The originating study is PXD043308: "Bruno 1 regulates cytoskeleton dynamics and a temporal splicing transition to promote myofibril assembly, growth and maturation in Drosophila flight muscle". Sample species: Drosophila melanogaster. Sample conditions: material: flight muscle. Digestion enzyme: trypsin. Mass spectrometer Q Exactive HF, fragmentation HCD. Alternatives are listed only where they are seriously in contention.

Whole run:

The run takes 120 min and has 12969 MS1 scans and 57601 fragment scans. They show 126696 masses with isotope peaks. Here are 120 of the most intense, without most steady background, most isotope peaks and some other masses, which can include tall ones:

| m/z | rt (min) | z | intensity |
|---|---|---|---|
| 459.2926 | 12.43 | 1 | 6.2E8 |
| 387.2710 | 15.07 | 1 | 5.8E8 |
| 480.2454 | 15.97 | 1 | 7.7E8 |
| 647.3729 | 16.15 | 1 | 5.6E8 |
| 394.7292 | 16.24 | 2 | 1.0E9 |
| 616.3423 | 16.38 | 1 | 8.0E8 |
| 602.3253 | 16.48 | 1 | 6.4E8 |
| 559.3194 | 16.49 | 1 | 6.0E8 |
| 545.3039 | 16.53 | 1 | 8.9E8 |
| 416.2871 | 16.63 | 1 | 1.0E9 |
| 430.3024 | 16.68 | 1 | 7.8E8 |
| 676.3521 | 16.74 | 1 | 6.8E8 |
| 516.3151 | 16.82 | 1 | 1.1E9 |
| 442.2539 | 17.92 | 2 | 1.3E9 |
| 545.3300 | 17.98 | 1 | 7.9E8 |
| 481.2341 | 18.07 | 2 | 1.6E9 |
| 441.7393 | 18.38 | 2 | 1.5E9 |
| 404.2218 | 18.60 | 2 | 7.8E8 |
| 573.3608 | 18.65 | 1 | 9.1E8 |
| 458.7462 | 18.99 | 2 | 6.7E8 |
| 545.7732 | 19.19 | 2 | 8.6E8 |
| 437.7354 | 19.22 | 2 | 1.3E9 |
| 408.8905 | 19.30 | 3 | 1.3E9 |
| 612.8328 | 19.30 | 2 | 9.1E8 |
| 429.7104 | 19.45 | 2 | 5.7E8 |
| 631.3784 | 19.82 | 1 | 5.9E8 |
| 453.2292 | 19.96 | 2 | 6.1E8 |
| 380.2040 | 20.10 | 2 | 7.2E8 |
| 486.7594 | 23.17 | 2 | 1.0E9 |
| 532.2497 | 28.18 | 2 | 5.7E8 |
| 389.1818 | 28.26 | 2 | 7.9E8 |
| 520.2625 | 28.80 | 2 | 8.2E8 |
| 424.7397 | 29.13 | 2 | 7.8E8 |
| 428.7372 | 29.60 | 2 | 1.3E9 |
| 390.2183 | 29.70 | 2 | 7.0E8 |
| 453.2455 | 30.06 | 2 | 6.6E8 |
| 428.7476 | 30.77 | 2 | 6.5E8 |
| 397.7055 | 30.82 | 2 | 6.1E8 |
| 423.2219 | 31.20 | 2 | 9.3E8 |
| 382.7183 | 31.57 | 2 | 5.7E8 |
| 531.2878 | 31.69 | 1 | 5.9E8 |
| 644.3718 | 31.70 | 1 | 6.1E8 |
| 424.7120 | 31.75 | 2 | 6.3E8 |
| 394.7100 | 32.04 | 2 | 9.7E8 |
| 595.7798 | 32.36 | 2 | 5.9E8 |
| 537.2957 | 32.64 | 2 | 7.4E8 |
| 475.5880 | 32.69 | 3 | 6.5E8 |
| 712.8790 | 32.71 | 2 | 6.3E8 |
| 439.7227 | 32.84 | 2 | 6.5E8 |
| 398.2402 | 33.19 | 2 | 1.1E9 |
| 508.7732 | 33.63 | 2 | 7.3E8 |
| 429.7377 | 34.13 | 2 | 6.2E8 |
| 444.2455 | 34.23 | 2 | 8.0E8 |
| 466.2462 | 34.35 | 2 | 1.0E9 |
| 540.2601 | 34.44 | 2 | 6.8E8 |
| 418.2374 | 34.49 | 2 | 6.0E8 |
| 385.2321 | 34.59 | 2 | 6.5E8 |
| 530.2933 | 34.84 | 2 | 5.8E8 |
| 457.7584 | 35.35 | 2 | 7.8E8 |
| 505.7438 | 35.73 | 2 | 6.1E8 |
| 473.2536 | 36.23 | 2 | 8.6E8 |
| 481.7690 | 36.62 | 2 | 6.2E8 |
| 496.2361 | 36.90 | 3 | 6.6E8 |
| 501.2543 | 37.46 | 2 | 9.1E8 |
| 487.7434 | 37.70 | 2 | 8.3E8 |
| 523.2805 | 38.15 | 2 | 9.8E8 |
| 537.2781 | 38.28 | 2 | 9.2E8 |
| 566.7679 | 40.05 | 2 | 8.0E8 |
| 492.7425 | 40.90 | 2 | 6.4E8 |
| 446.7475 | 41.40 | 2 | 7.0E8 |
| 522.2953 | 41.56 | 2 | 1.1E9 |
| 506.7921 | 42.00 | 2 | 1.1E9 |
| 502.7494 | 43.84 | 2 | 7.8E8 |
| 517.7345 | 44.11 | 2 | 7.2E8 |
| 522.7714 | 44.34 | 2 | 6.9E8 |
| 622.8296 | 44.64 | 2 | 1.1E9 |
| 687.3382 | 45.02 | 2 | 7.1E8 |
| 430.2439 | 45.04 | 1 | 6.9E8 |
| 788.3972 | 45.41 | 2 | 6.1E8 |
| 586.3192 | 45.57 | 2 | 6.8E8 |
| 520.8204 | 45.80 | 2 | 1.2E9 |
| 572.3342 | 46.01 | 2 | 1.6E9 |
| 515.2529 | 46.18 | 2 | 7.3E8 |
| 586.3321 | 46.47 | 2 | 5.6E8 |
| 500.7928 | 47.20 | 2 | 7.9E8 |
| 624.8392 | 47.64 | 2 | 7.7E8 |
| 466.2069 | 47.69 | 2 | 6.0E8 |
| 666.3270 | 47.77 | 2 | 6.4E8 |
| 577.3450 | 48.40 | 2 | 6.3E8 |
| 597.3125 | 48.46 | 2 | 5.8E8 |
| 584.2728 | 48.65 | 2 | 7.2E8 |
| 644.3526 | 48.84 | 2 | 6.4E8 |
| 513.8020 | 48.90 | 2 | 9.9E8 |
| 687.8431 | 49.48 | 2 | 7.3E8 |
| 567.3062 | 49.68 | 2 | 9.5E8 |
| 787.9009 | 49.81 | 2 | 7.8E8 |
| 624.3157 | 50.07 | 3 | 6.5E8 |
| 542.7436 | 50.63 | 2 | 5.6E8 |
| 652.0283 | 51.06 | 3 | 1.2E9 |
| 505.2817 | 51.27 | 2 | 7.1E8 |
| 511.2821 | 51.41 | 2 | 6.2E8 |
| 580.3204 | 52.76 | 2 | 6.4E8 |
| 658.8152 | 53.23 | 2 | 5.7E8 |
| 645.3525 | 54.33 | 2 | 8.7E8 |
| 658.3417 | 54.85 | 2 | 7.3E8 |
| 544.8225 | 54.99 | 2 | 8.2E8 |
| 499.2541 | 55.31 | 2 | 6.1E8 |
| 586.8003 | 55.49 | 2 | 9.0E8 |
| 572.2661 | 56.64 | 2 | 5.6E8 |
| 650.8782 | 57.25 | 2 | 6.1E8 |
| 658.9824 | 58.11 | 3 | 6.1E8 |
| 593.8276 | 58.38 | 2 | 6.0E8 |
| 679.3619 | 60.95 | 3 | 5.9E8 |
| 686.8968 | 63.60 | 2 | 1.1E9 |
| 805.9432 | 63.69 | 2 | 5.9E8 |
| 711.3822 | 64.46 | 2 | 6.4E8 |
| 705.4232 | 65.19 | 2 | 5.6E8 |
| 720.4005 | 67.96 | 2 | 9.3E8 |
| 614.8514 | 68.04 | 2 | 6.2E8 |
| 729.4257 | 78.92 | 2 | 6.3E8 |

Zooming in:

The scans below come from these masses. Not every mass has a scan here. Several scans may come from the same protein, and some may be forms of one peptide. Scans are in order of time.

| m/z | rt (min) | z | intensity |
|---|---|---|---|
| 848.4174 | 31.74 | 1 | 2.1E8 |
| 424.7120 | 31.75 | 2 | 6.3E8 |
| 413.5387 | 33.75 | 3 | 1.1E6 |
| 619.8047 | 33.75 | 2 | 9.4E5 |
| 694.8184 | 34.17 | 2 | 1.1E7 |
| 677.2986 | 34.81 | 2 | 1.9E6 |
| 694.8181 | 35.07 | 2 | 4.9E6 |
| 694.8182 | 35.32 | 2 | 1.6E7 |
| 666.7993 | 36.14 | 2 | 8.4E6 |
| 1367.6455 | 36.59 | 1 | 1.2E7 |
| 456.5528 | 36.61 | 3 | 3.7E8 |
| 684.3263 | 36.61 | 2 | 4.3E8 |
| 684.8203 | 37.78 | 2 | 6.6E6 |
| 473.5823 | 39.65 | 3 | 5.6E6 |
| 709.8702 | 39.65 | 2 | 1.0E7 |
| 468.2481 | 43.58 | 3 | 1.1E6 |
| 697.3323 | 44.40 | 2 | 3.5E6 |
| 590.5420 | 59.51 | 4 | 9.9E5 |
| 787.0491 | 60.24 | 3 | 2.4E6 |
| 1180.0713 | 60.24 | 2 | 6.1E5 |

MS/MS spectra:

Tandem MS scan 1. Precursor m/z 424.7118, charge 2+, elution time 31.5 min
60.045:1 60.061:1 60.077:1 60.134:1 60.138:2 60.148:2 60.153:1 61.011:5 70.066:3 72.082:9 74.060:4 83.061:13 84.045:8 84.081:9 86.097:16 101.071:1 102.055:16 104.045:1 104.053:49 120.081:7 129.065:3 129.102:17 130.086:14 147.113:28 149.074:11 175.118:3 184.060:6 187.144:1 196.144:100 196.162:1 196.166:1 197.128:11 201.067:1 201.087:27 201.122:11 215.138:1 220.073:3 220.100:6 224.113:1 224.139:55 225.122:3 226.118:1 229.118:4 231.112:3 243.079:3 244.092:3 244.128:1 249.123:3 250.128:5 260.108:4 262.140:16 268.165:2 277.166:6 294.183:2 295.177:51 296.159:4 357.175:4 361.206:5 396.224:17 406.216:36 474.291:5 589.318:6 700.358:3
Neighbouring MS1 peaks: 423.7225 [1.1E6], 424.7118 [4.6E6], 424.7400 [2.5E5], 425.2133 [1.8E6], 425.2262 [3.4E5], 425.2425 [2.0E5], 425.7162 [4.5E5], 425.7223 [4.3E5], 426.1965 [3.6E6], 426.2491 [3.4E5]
Matched peaks:
147.11 → y1 +K
262.14 → y2 +D
361.21 → y3 +V
474.29 → y4 +L
589.32 → y5 +D
260.11 → b2 +MQ
129.10 → y1-H2O
130.09 → y1-NH3
244.13 → y2-H2O
243.08 → b2-NH3
357.18 → int(QDL)
72.08 → immonium V
84.05 → immonium Q-NH3
84.08 → immonium K-NH3
86.10 → immonium L/I
101.07 → immonium Q
104.05 → immonium M
Candidate sequences:
  MQDLVDK [confident, 99%]
Protein: Myosin heavy chain, muscle (Mhc, P05661)

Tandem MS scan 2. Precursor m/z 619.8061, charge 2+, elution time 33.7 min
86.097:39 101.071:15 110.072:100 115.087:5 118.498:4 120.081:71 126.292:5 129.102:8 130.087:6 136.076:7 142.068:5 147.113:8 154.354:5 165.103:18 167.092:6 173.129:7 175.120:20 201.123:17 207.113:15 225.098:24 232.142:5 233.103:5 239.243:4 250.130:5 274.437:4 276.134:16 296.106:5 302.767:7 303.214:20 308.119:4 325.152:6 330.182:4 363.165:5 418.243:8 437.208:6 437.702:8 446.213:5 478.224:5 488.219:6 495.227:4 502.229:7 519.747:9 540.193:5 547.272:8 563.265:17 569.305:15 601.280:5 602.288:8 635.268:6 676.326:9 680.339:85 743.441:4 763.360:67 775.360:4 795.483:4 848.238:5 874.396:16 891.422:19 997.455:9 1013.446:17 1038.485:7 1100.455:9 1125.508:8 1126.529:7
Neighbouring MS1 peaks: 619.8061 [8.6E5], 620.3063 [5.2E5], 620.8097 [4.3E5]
Matched peaks:
147.11 → y1 +K
303.21 → y2 +R
418.24 → y3 +D
676.33 → y5 +EE
763.36 → y6 +S
891.42 → y7 +Q
446.21 → y7(2+)
1038.49 → y8 +F
519.75 → y8(2+)
1125.51 → y9 +S
563.27 → y9(2+)
201.12 → b2 +LS
129.10 → y1-H2O
130.09 → y1-NH3
874.40 → y7-NH3
437.21 → y7-H2O(2+)
437.70 → y7-NH3(2+)
330.18 → b3-H2O
173.13 → a2
276.13 → int(FQ)
363.17 → int(SFQ)
86.10 → immonium L/I
101.07 → immonium Q
120.08 → immonium F
Candidate sequences:
  LSFQSEEDRK [confident, 99%]
Protein: Myosin heavy chain, muscle (Mhc, P05661)

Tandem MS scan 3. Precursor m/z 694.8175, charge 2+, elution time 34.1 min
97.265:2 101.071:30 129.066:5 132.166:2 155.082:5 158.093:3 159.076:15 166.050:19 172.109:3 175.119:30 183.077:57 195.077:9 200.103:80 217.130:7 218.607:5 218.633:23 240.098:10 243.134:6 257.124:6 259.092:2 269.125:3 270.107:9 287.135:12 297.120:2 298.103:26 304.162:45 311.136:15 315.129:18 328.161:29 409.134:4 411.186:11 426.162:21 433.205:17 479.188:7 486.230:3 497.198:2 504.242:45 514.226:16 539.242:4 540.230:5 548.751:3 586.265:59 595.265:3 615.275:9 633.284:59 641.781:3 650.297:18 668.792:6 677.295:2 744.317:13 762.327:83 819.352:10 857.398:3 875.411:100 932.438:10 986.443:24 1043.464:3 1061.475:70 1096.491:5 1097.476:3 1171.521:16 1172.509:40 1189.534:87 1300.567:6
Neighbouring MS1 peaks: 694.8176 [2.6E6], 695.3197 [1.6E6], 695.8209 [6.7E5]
Matched peaks:
175.12 → y1 +R
304.16 → y2 +E
433.21 → y3 +E
504.24 → y4 +A
633.28 → y5 +E
762.33 → y6 +E
875.41 → y7 +L
1061.48 → y8 +E[Carbamidomethyl]
1189.53 → y9 +Q
595.27 → y9(2+)
200.10 → b2 +AQ
328.16 → b3 +Q
514.23 → b4 +E[Carbamidomethyl]
158.09 → y1-NH3
287.14 → y2-NH3
486.23 → y4-H2O
615.28 → y5-H2O
744.32 → y6-H2O
857.40 → y7-H2O
1043.46 → y8-H2O
1171.52 → y9-H2O
1172.51 → y9-NH3
586.27 → y9-H2O(2+)
1300.57 → y10-NH3
650.30 → y10-H2O(2+)
183.08 → b2-NH3
311.14 → b3-NH3
497.20 → b4-NH3
172.11 → a2
243.13 → int(LE)
257.12 → int(QQ)
259.09 → int(EE)
297.12 → int(QE[Carbamidomethyl]-H2O)
315.13 → int(QE[Carbamidomethyl])
101.07 → immonium Q
Candidate sequences:
  AQQE[Carbamidomethyl]LEEAEER [likely, 75%]
Protein: Myosin heavy chain, muscle (Mhc, P05661), if the peptide is right

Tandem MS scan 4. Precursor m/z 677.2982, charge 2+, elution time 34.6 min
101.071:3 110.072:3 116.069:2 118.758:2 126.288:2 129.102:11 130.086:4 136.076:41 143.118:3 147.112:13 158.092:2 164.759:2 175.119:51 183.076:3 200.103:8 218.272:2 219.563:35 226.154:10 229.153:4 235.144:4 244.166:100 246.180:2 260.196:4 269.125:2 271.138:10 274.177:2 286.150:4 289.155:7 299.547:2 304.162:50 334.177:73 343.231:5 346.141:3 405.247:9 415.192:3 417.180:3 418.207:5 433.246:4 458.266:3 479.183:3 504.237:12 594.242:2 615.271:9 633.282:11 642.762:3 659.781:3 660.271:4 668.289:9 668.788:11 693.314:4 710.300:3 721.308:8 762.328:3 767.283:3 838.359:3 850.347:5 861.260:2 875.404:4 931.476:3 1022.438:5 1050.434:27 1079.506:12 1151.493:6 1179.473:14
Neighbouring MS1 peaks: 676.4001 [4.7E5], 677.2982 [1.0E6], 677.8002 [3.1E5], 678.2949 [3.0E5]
Matched peaks:
175.12 → y1 +R
304.16 → y2 +E
504.24 → y4 +AE
633.28 → y5 +E
762.33 → y6 +E
875.40 → y7 +L
200.10 → b2 +AQ
479.18 → b4 +QE[Cation:Na]
721.31 → b6 +LE
850.35 → b7 +E
1050.43 → b9 +AE
1179.47 → b10 +E
158.09 → y1-NH3
286.15 → y2-H2O
415.19 → y3-H2O
615.27 → y5-H2O
183.08 → b2-NH3
693.31 → a6
1022.44 → a9
668.29 → precursor-H2O(2+)
668.79 → precursor-NH3(2+)
101.07 → immonium Q
Candidate sequences:
  AQQELEEAEER with a sodium ion in place of a proton (+21.982 Da); the site is not settled [probable, 90%]
Protein: Myosin heavy chain, muscle (Mhc, P05661)

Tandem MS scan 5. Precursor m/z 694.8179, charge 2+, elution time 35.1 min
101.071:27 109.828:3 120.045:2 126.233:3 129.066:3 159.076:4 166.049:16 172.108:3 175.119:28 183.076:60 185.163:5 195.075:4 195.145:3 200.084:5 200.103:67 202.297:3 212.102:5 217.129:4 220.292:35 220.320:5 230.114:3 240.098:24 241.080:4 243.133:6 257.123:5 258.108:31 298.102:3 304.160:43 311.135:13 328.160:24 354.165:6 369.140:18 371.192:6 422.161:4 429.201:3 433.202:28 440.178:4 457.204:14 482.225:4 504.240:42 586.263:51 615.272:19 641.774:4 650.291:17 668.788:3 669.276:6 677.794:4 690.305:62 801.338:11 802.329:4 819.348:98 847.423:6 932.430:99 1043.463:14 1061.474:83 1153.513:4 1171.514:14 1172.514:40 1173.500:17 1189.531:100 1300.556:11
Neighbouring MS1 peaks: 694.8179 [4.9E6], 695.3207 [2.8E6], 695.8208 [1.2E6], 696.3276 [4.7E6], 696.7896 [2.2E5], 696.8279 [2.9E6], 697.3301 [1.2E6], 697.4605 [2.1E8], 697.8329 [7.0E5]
Compared with scan 4, the neutral mass is about 35.04 Da heavier. Shared peaks include that scan's b2, y1, y2 and y4.
Matched peaks:
175.12 → y1 +R
304.16 → y2 +E
433.20 → y3 +E
504.24 → y4 +A
690.31 → y5 +E[Carbamidomethyl]
819.35 → y6 +E
932.43 → y7 +L
1061.47 → y8 +E
1189.53 → y9 +Q
200.10 → b2 +AQ
328.16 → b3 +Q
457.20 → b4 +E
801.34 → y6-H2O
1043.46 → y8-H2O
1171.51 → y9-H2O
1172.51 → y9-NH3
586.26 → y9-H2O(2+)
1300.56 → y10-NH3
650.29 → y10-H2O(2+)
183.08 → b2-NH3
311.14 → b3-NH3
440.18 → b4-NH3
172.11 → a2
230.11 → int(QE-CO)
240.10 → int(QE-H2O)
243.13 → int(EL)
257.12 → int(QQ)
258.11 → int(QE)
371.19 → int(QEL)
101.07 → immonium Q
Candidate sequences:
  AQQELEE[Carbamidomethyl]AEER [likely, 70%]
Protein: Myosin heavy chain, muscle (Mhc, P05661), if the peptide is right

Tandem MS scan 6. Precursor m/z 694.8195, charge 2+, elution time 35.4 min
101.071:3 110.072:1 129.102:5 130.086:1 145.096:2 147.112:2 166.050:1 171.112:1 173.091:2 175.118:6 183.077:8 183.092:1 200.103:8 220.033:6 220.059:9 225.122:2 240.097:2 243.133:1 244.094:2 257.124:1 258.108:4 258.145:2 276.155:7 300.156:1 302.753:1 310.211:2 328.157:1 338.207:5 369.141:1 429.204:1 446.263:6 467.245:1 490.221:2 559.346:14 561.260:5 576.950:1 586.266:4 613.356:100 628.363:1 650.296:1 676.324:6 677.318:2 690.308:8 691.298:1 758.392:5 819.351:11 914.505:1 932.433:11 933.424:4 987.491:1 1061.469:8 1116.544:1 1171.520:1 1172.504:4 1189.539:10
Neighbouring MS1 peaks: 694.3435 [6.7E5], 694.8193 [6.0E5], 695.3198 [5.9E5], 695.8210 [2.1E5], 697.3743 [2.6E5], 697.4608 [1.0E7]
Matched peaks:
175.12 → y1 +R
490.22 → y3 +EE[Carbamidomethyl]
561.26 → y4 +A
690.31 → y5 +E
819.35 → y6 +E
932.43 → y7 +L
1061.47 → y8 +E
1189.54 → y9 +Q
200.10 → b2 +AQ
328.16 → b3 +Q
1171.52 → y9-H2O
1172.50 → y9-NH3
586.27 → y9-H2O(2+)
650.30 → y10-H2O(2+)
183.08 → b2-NH3
101.07 → immonium Q
Candidate sequences:
  AQQELEEAEE[Carbamidomethyl]R [possible, 40%]
  AQQELEEAE[Carbamidomethyl]ER [unlikely, 35%]
Positional isomers that this scan does not fully resolve.
Protein: Myosin heavy chain, muscle (Mhc, P05661), if the peptide is right

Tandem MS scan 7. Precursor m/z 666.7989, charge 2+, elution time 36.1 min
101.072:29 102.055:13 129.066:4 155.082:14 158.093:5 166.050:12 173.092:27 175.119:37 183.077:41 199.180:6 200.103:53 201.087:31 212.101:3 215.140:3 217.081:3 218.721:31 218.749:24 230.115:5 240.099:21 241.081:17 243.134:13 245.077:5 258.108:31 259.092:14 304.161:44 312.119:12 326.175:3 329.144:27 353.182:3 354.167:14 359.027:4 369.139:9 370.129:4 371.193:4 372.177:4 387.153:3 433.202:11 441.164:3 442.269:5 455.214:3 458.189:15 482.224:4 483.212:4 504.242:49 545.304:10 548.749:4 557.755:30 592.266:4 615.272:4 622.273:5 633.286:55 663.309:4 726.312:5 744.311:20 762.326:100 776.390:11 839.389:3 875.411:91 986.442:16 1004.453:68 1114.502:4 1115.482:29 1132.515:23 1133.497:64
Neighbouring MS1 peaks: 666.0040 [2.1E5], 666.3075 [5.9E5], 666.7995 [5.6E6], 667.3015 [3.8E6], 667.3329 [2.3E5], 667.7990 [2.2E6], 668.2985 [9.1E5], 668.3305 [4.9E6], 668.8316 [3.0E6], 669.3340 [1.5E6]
Compared with scan 4, this peptide measures about 21.00 Da lighter. Recurring here: scan 4's b2, y1, y2, y4, y5, y6 and y7. Moved by the same mass: scan 4's b4 to 458.19.
Matched peaks:
175.12 → y1 +R
304.16 → y2 +E
433.20 → y3 +E
504.24 → y4 +A
633.29 → y5 +E
762.33 → y6 +E
875.41 → y7 +L
1004.45 → y8 +E
1133.50 → y9 +Q[Deamidated]
200.10 → b2 +AQ
329.14 → b3 +Q[Deamidated]
458.19 → b4 +E
158.09 → y1-NH3
615.27 → y5-H2O
744.31 → y6-H2O
986.44 → y8-H2O
1115.48 → y9-H2O
622.27 → y10-H2O(2+)
183.08 → b2-NH3
312.12 → b3-NH3
441.16 → b4-NH3
173.09 → int(EA-CO)
201.09 → int(EA)
215.14 → int(EL-CO)
230.12 → int(QQ[Deamidated]-CO)
241.08 → int(Q[Deamidated]E-H2O)
243.13 → int(EL)
258.11 → int(QQ[Deamidated])
259.09 → int(Q[Deamidated]E)
354.17 → int(Q[Deamidated]EL-H2O)
369.14 → int(QQ[Deamidated]E-H2O)
372.18 → int(Q[Deamidated]EL)
387.15 → int(QQ[Deamidated]E)
101.07 → immonium Q
102.06 → immonium E
Candidate sequences:
  AQQ[Deamidated]ELEEAEER [likely, 75%]
  AQ[Deamidated]QELEEAEER [unlikely, 20%]
Positional isomers that this scan does not fully resolve.
Protein: Myosin heavy chain, muscle (Mhc, P05661)

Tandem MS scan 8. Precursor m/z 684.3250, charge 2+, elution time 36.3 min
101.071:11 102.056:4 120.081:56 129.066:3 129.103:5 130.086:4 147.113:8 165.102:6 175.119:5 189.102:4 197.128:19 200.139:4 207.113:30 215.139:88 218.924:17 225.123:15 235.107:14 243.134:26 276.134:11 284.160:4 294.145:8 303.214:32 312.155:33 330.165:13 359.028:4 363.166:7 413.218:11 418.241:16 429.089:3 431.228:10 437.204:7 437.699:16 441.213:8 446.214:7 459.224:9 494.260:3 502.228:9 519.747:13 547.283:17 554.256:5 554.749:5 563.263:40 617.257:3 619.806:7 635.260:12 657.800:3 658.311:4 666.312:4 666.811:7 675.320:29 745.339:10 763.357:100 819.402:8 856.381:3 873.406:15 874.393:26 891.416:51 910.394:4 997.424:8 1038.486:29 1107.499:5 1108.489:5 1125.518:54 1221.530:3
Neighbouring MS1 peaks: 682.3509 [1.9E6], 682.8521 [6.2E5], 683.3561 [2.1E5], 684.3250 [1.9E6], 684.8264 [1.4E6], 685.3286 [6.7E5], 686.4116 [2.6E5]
Against scan 2, the neutral mass is about 129.04 Da heavier. Recurring here: scan 2's y3, y6, y7, y7(2+), y8, y8(2+), y9 and y9(2+). Moved by the same mass: scan 2's b2 to 330.17 (b3 here).
Matched peaks:
147.11 → y1 +K
303.21 → y2 +R
418.24 → y3 +D
547.28 → y4 +E
763.36 → y6 +SE
891.42 → y7 +Q
446.21 → y7(2+)
1038.49 → y8 +F
519.75 → y8(2+)
1125.52 → y9 +S
563.26 → y9(2+)
619.81 → y10(2+) +L
243.13 → b2 +EL
330.17 → b3 +S
1221.53 → b10
129.10 → y1-H2O
130.09 → y1-NH3
658.31 → y5-H2O
873.41 → y7-H2O
874.39 → y7-NH3
437.20 → y7-H2O(2+)
437.70 → y7-NH3(2+)
1107.50 → y9-H2O
1108.49 → y9-NH3
554.26 → y9-H2O(2+)
554.75 → y9-NH3(2+)
225.12 → b2-H2O
312.16 → b3-H2O
459.22 → b4-H2O
102.06 → a1
215.14 → a2
675.32 → precursor-H2O(2+)
207.11 → int(SF-CO)
235.11 → int(SF)
276.13 → int(FQ)
363.17 → int(SFQ)
101.07 → immonium Q
120.08 → immonium F
Candidate sequences:
  ELSFQSEEDRK [confident, 99%]
Protein: Myosin heavy chain, muscle (Mhc, P05661)

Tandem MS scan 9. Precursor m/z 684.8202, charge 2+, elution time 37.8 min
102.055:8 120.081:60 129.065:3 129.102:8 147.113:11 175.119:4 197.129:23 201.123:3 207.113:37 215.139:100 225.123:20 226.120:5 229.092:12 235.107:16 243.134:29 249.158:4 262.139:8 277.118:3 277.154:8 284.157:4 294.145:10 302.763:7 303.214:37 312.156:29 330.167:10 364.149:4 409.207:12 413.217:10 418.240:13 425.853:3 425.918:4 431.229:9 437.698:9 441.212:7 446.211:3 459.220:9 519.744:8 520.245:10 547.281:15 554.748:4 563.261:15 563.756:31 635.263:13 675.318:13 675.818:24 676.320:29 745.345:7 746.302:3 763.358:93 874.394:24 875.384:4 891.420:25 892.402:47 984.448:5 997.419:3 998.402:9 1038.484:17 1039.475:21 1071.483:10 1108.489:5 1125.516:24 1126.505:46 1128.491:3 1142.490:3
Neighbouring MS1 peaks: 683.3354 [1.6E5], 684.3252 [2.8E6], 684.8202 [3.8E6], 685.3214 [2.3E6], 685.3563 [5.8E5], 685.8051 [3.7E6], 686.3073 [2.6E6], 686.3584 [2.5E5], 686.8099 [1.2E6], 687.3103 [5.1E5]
Matched peaks:
147.11 → y1 +K
303.21 → y2 +R
418.24 → y3 +D
547.28 → y4 +E
676.32 → y5 +E
763.36 → y6 +S
891.42 → y7 +Q
446.21 → y7(2+)
1038.48 → y8 +F
519.74 → y8(2+)
1125.52 → y9 +S
563.26 → y9(2+)
243.13 → b2 +EL
330.17 → b3 +S
129.10 → y1-H2O
745.35 → y6-H2O
874.39 → y7-NH3
437.70 → y7-NH3(2+)
1108.49 → y9-NH3
554.75 → y9-NH3(2+)
225.12 → b2-H2O
312.16 → b3-H2O
459.22 → b4-H2O
102.06 → a1
215.14 → a2
675.32 → precursor-H2O(2+)
675.82 → precursor-NH3(2+)
201.12 → int(LS)
207.11 → int(SF-CO)
235.11 → int(SF)
120.08 → immonium F
520.25 → y8(2+) iso1
Candidate sequences:
  ELSFQSEEDRK isolated at M+1 [possible, 55%]
  ELSFQ[Deamidated]SEEDRK [unlikely, 35%]
A deamidated peptide is hard to tell from a heavier isotope of the unmodified one.
Protein: Myosin heavy chain, muscle (Mhc, P05661)

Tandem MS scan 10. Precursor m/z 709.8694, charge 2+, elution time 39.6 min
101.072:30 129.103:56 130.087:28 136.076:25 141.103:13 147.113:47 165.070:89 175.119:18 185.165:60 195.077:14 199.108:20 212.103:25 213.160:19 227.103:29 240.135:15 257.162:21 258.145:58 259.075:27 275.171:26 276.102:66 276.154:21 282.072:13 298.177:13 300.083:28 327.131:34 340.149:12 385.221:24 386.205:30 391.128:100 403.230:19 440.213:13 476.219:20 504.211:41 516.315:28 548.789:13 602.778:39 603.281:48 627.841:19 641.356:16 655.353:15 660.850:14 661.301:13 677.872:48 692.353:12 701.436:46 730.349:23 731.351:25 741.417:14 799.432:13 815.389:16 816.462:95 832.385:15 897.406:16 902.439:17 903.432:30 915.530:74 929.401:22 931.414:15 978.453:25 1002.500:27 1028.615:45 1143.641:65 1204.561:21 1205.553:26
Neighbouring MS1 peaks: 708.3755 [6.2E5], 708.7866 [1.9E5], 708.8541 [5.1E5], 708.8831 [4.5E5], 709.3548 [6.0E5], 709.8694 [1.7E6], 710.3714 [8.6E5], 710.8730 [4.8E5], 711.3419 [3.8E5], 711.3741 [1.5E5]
Matched peaks:
147.11 → y1 +K
275.17 → y2 +Q
403.23 → y3 +Q
516.32 → y4 +L
701.44 → y5 +K[Carbamidomethyl]
816.46 → y6 +D
915.53 → y7 +V
1028.62 → y8 +L
1143.64 → y9 +D
276.10 → b2 +M[Oxidation]Q
391.13 → b3 +D
504.21 → b4 +L
603.28 → b5 +V
903.43 → b7 +DK[Carbamidomethyl]
129.10 → y1-H2O
130.09 → y1-NH3
257.16 → y2-H2O
258.15 → y2-NH3
385.22 → y3-H2O
386.21 → y3-NH3
799.43 → y6-NH3
627.84 → y10-NH3(2+)
212.10 → b2-CH4SO
259.08 → b2-NH3
327.13 → b3-CH4SO
440.21 → b4-CH4SO
476.22 → a4
677.87 → precursor-CH4SO(2+)
185.17 → int(LV-CO)
213.16 → int(LV)
101.07 → immonium Q
Candidate sequences:
  M[Oxidation]QDLVDK[Carbamidomethyl]LQQK [probable, 90%]
Protein: Myosin heavy chain, muscle (Mhc, P05661)

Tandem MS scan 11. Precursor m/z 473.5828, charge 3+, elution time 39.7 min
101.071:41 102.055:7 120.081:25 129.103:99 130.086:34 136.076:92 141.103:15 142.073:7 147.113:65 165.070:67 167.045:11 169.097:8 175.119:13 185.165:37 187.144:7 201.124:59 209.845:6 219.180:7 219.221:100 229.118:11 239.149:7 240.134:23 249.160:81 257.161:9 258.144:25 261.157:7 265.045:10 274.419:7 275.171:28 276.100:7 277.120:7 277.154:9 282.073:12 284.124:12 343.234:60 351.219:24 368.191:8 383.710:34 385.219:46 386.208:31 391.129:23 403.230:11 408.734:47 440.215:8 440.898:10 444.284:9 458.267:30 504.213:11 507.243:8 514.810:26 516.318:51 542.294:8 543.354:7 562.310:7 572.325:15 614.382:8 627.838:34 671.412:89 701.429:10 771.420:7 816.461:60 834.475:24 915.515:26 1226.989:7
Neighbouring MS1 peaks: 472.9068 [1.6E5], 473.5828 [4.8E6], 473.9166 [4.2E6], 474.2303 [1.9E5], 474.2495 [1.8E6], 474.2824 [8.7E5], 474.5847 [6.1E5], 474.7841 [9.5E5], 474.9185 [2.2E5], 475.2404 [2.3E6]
Same neutral mass as scan 10, at another charge and at about the same time. Shared peaks include that scan's b4, y1, y2, y3, y4, y5, y6 and y7.
Matched peaks:
147.11 → y1 +K
275.17 → y2 +Q
403.23 → y3 +Q
516.32 → y4 +L
701.43 → y5 +K[Carbamidomethyl]
351.22 → y5(2+)
816.46 → y6 +D
408.73 → y6(2+)
915.52 → y7 +V
458.27 → y7(2+)
514.81 → y8(2+) +L
572.33 → y9(2+) +D
276.10 → b2 +M[Oxidation]Q
391.13 → b3 +D
504.21 → b4 +L
129.10 → y1-H2O
130.09 → y1-NH3
257.16 → y2-H2O
258.14 → y2-NH3
385.22 → y3-H2O
386.21 → y3-NH3
627.84 → y10-NH3(2+)
440.22 → b4-CH4SO
542.29 → int(DK[Carbamidomethyl]LQ)
101.07 → immonium Q
Candidate sequences:
  M[Oxidation]QDLVDK[Carbamidomethyl]LQQK [probable, 90%]
Protein: Myosin heavy chain, muscle (Mhc, P05661)

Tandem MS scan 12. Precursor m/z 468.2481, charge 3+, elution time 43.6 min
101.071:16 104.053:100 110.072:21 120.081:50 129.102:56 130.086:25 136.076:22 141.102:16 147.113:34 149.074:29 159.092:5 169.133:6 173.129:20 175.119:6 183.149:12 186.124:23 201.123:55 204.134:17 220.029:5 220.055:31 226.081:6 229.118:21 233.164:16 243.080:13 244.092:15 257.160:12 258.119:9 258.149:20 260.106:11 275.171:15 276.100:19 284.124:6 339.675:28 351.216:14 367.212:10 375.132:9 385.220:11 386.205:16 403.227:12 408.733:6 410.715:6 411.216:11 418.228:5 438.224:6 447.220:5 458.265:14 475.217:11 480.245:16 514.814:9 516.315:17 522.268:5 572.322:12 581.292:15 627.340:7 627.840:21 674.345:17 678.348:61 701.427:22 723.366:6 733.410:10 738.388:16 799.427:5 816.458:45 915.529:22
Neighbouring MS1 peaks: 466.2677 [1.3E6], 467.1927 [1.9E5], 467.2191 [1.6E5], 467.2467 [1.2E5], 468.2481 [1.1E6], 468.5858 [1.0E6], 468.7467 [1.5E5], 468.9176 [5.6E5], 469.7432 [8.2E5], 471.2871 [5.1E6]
Compared with scan 10, the neutral mass is about 16.00 Da lighter. Recurring here: that scan's y1, y2, y3, y4, y5, y6 and y7. Moved by the same mass: that scan's b2 to 260.11, b3 to 375.13.
Matched peaks:
147.11 → y1 +K
275.17 → y2 +Q
403.23 → y3 +Q
516.32 → y4 +L
701.43 → y5 +K[Carbamidomethyl]
351.22 → y5(2+)
816.46 → y6 +D
408.73 → y6(2+)
915.53 → y7 +V
458.27 → y7(2+)
514.81 → y8(2+) +L
572.32 → y9(2+) +D
260.11 → b2 +MQ
375.13 → b3 +D
129.10 → y1-H2O
130.09 → y1-NH3
257.16 → y2-H2O
258.15 → y2-NH3
385.22 → y3-H2O
386.21 → y3-NH3
799.43 → y6-NH3
627.34 → y10-H2O(2+)
627.84 → y10-NH3(2+)
243.08 → b2-NH3
101.07 → immonium Q
104.05 → immonium M
Candidate sequences:
  MQDLVDK[Carbamidomethyl]LQQK [probable, 90%]
Protein: Myosin heavy chain, muscle (Mhc, P05661)

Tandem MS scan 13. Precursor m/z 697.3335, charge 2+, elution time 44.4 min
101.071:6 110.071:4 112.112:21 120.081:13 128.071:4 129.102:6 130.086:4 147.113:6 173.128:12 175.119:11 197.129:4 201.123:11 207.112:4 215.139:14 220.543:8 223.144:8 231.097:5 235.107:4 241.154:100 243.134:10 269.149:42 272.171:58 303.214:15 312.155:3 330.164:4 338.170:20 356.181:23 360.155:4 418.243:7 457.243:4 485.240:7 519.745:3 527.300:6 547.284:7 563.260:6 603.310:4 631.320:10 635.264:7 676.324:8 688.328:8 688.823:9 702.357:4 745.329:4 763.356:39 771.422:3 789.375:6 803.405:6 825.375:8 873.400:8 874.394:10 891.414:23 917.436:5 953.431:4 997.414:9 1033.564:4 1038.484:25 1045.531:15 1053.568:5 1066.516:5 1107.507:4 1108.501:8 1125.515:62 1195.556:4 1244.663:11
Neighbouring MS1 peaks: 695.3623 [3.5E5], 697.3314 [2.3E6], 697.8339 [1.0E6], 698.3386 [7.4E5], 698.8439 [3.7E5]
Against scan 8, the neutral mass is about 26.02 Da heavier. The peaks in common include scan 8's y3, y4, y6, y7, y8, y8(2+), y9 and y9(2+). Shifted by that mass: scan 8's b2 to 269.15, b3 to 356.18.
Matched peaks:
147.11 → y1 +K
303.21 → y2 +R
418.24 → y3 +D
547.28 → y4 +E
676.32 → y5 +E
763.36 → y6 +S
891.41 → y7 +Q
1038.48 → y8 +F
519.75 → y8(2+)
1125.52 → y9 +S
563.26 → y9(2+)
269.15 → b2 +[Delta:H(2)C(2)]-EL
356.18 → b3 +S
129.10 → y1-H2O
130.09 → y1-NH3
873.40 → y7-H2O
874.39 → y7-NH3
1107.51 → y9-H2O
338.17 → b3-H2O
485.24 → b4-H2O
128.07 → a1
241.15 → a2
688.33 → precursor-H2O(2+)
688.82 → precursor-NH3(2+)
173.13 → int(LS-CO)
201.12 → int(LS)
207.11 → int(SF-CO)
235.11 → int(SF)
101.07 → immonium Q
120.08 → immonium F
Candidate sequences:
  [Delta:H(2)C(2)]-ELSFQSEEDRK [probable, 85%]
Protein: Myosin heavy chain, muscle (Mhc, P05661)

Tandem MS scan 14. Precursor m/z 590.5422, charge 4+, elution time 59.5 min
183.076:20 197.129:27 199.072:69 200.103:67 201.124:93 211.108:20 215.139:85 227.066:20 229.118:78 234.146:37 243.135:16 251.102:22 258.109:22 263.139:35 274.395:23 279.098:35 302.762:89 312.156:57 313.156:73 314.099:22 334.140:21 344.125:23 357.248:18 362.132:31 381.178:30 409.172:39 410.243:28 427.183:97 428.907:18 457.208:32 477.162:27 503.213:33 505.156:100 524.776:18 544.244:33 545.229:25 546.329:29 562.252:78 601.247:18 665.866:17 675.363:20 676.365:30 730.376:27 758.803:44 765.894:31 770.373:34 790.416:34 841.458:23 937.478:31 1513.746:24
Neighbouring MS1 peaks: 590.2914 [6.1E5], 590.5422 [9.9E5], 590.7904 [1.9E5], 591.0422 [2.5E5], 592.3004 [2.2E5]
Matched peaks:
234.15 → y2 +SK
546.33 → y5 +QAI
675.36 → y6 +E
730.38 → y13(2+)
765.89 → y14(2+) +A
200.10 → b2 +AQ
457.21 → b4 +QE
201.12 → y4-NH3(2+)
1513.75 → y14-NH3
183.08 → b2-NH3
676.37 → y6 iso1
Candidate sequences:
  AQQELEEAEERADLAEQAISK isolated at M+1 [probable, 90%]
Protein: Myosin heavy chain, muscle (Mhc, P05661)

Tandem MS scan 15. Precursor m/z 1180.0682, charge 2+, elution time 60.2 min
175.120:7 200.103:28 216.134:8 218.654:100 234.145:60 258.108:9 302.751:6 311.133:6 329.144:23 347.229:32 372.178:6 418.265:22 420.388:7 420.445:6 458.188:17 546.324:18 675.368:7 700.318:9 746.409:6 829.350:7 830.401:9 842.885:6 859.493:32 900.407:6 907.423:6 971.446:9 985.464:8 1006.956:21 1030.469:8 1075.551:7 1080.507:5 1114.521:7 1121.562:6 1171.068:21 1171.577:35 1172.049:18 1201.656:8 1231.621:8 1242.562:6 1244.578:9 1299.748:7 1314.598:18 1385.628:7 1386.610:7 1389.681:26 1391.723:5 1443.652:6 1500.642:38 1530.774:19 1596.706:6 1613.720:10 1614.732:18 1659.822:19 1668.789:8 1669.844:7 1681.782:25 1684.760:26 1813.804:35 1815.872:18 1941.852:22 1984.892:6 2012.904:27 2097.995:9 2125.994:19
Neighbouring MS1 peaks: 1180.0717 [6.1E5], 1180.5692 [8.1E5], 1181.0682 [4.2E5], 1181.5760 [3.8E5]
Matched peaks:
234.15 → y2 +SK
347.23 → y3 +I
418.27 → y4 +A
546.32 → y5 +Q
675.37 → y6 +E
746.41 → y7 +A
859.49 → y8 +L
1201.66 → y11 +RAD
1530.77 → y14 +AEE
1659.82 → y15 +E
830.40 → y15(2+)
1080.51 → y19(2+)
200.10 → b2 +AQ
329.14 → b3 +Q[Deamidated]
458.19 → b4 +E
700.32 → b6 +LE
829.35 → b7 +E
900.41 → b8 +A
1314.60 → b11 +EER
1385.63 → b12 +A
1500.64 → b13 +D
1613.72 → b14 +L
1684.76 → b15 +A
842.89 → b15(2+)
1813.80 → b16 +E
907.42 → b16(2+)
1941.85 → b17 +Q
971.45 → b17(2+)
2012.90 → b18 +A
1006.96 → b18(2+)
2125.99 → b19 +I
216.13 → y2-H2O
311.13 → b3-H2O
1596.71 → b14-NH3
2098.00 → a19
1171.07 → precursor-H2O(2+)
258.11 → int(QQ[Deamidated])
372.18 → int(Q[Deamidated]EL)
1171.58 → precursor-H2O(2+) iso1
1614.73 → b14 iso1
Candidate sequences:
  AQQ[Deamidated]ELEEAEERADLAEQAISK [confident, 98%]
Protein: Myosin heavy chain, muscle (Mhc, P05661)

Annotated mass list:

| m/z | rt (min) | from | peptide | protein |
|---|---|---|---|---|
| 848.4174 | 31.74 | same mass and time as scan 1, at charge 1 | MQDLVDK | Mhc |
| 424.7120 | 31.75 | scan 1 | MQDLVDK | Mhc |
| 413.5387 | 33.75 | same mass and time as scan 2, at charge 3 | LSFQSEEDRK | Mhc |
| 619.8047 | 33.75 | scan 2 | LSFQSEEDRK | Mhc |
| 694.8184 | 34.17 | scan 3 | AQQE[Carbamidomethyl]LEEAEER (uncertain) | Mhc, if the peptide is right |
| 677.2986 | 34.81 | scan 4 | AQQELEEAEER, carrying a sodium ion in place of a proton (+21.982 Da) at an undetermined site | Mhc |
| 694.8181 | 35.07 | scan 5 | AQQELEE[Carbamidomethyl]AEER (uncertain) | Mhc, if the peptide is right |
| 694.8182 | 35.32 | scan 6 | AQQELEEAEE[Carbamidomethyl]R (only a guess) | Mhc, if the peptide is right |
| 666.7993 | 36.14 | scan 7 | AQQ[Deamidated]ELEEAEER (site uncertain) | Mhc |
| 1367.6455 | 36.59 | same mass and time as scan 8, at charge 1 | ELSFQSEEDRK | Mhc |
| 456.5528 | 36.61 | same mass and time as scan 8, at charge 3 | ELSFQSEEDRK | Mhc |
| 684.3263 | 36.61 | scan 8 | ELSFQSEEDRK | Mhc |
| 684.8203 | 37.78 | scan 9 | ELSFQSEEDRK isolated at M+1 (uncertain) | Mhc |
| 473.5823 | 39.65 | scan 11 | M[Oxidation]QDLVDK[Carbamidomethyl]LQQK | Mhc |
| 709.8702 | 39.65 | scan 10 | M[Oxidation]QDLVDK[Carbamidomethyl]LQQK | Mhc |
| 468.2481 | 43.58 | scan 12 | MQDLVDK[Carbamidomethyl]LQQK | Mhc |
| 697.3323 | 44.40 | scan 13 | [Delta:H(2)C(2)]-ELSFQSEEDRK | Mhc |
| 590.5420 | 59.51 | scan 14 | AQQELEEAEERADLAEQAISK isolated at M+1 | Mhc |
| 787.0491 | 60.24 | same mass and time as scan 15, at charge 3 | AQQ[Deamidated]ELEEAEERADLAEQAISK | Mhc |
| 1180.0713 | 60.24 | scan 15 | AQQ[Deamidated]ELEEAEERADLAEQAISK | Mhc |

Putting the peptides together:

- Scans 1, 2, 4, 7, 8, 9, 10, 11, 12, 13, 14 and 15: 6 peptides of Myosin heavy chain, muscle (Mhc, P05661). These scans cover residues 1848-1858, 1863-1873 and 1898-1918 of its 1962 residues. Scans 3, 5 and 6 may belong here too.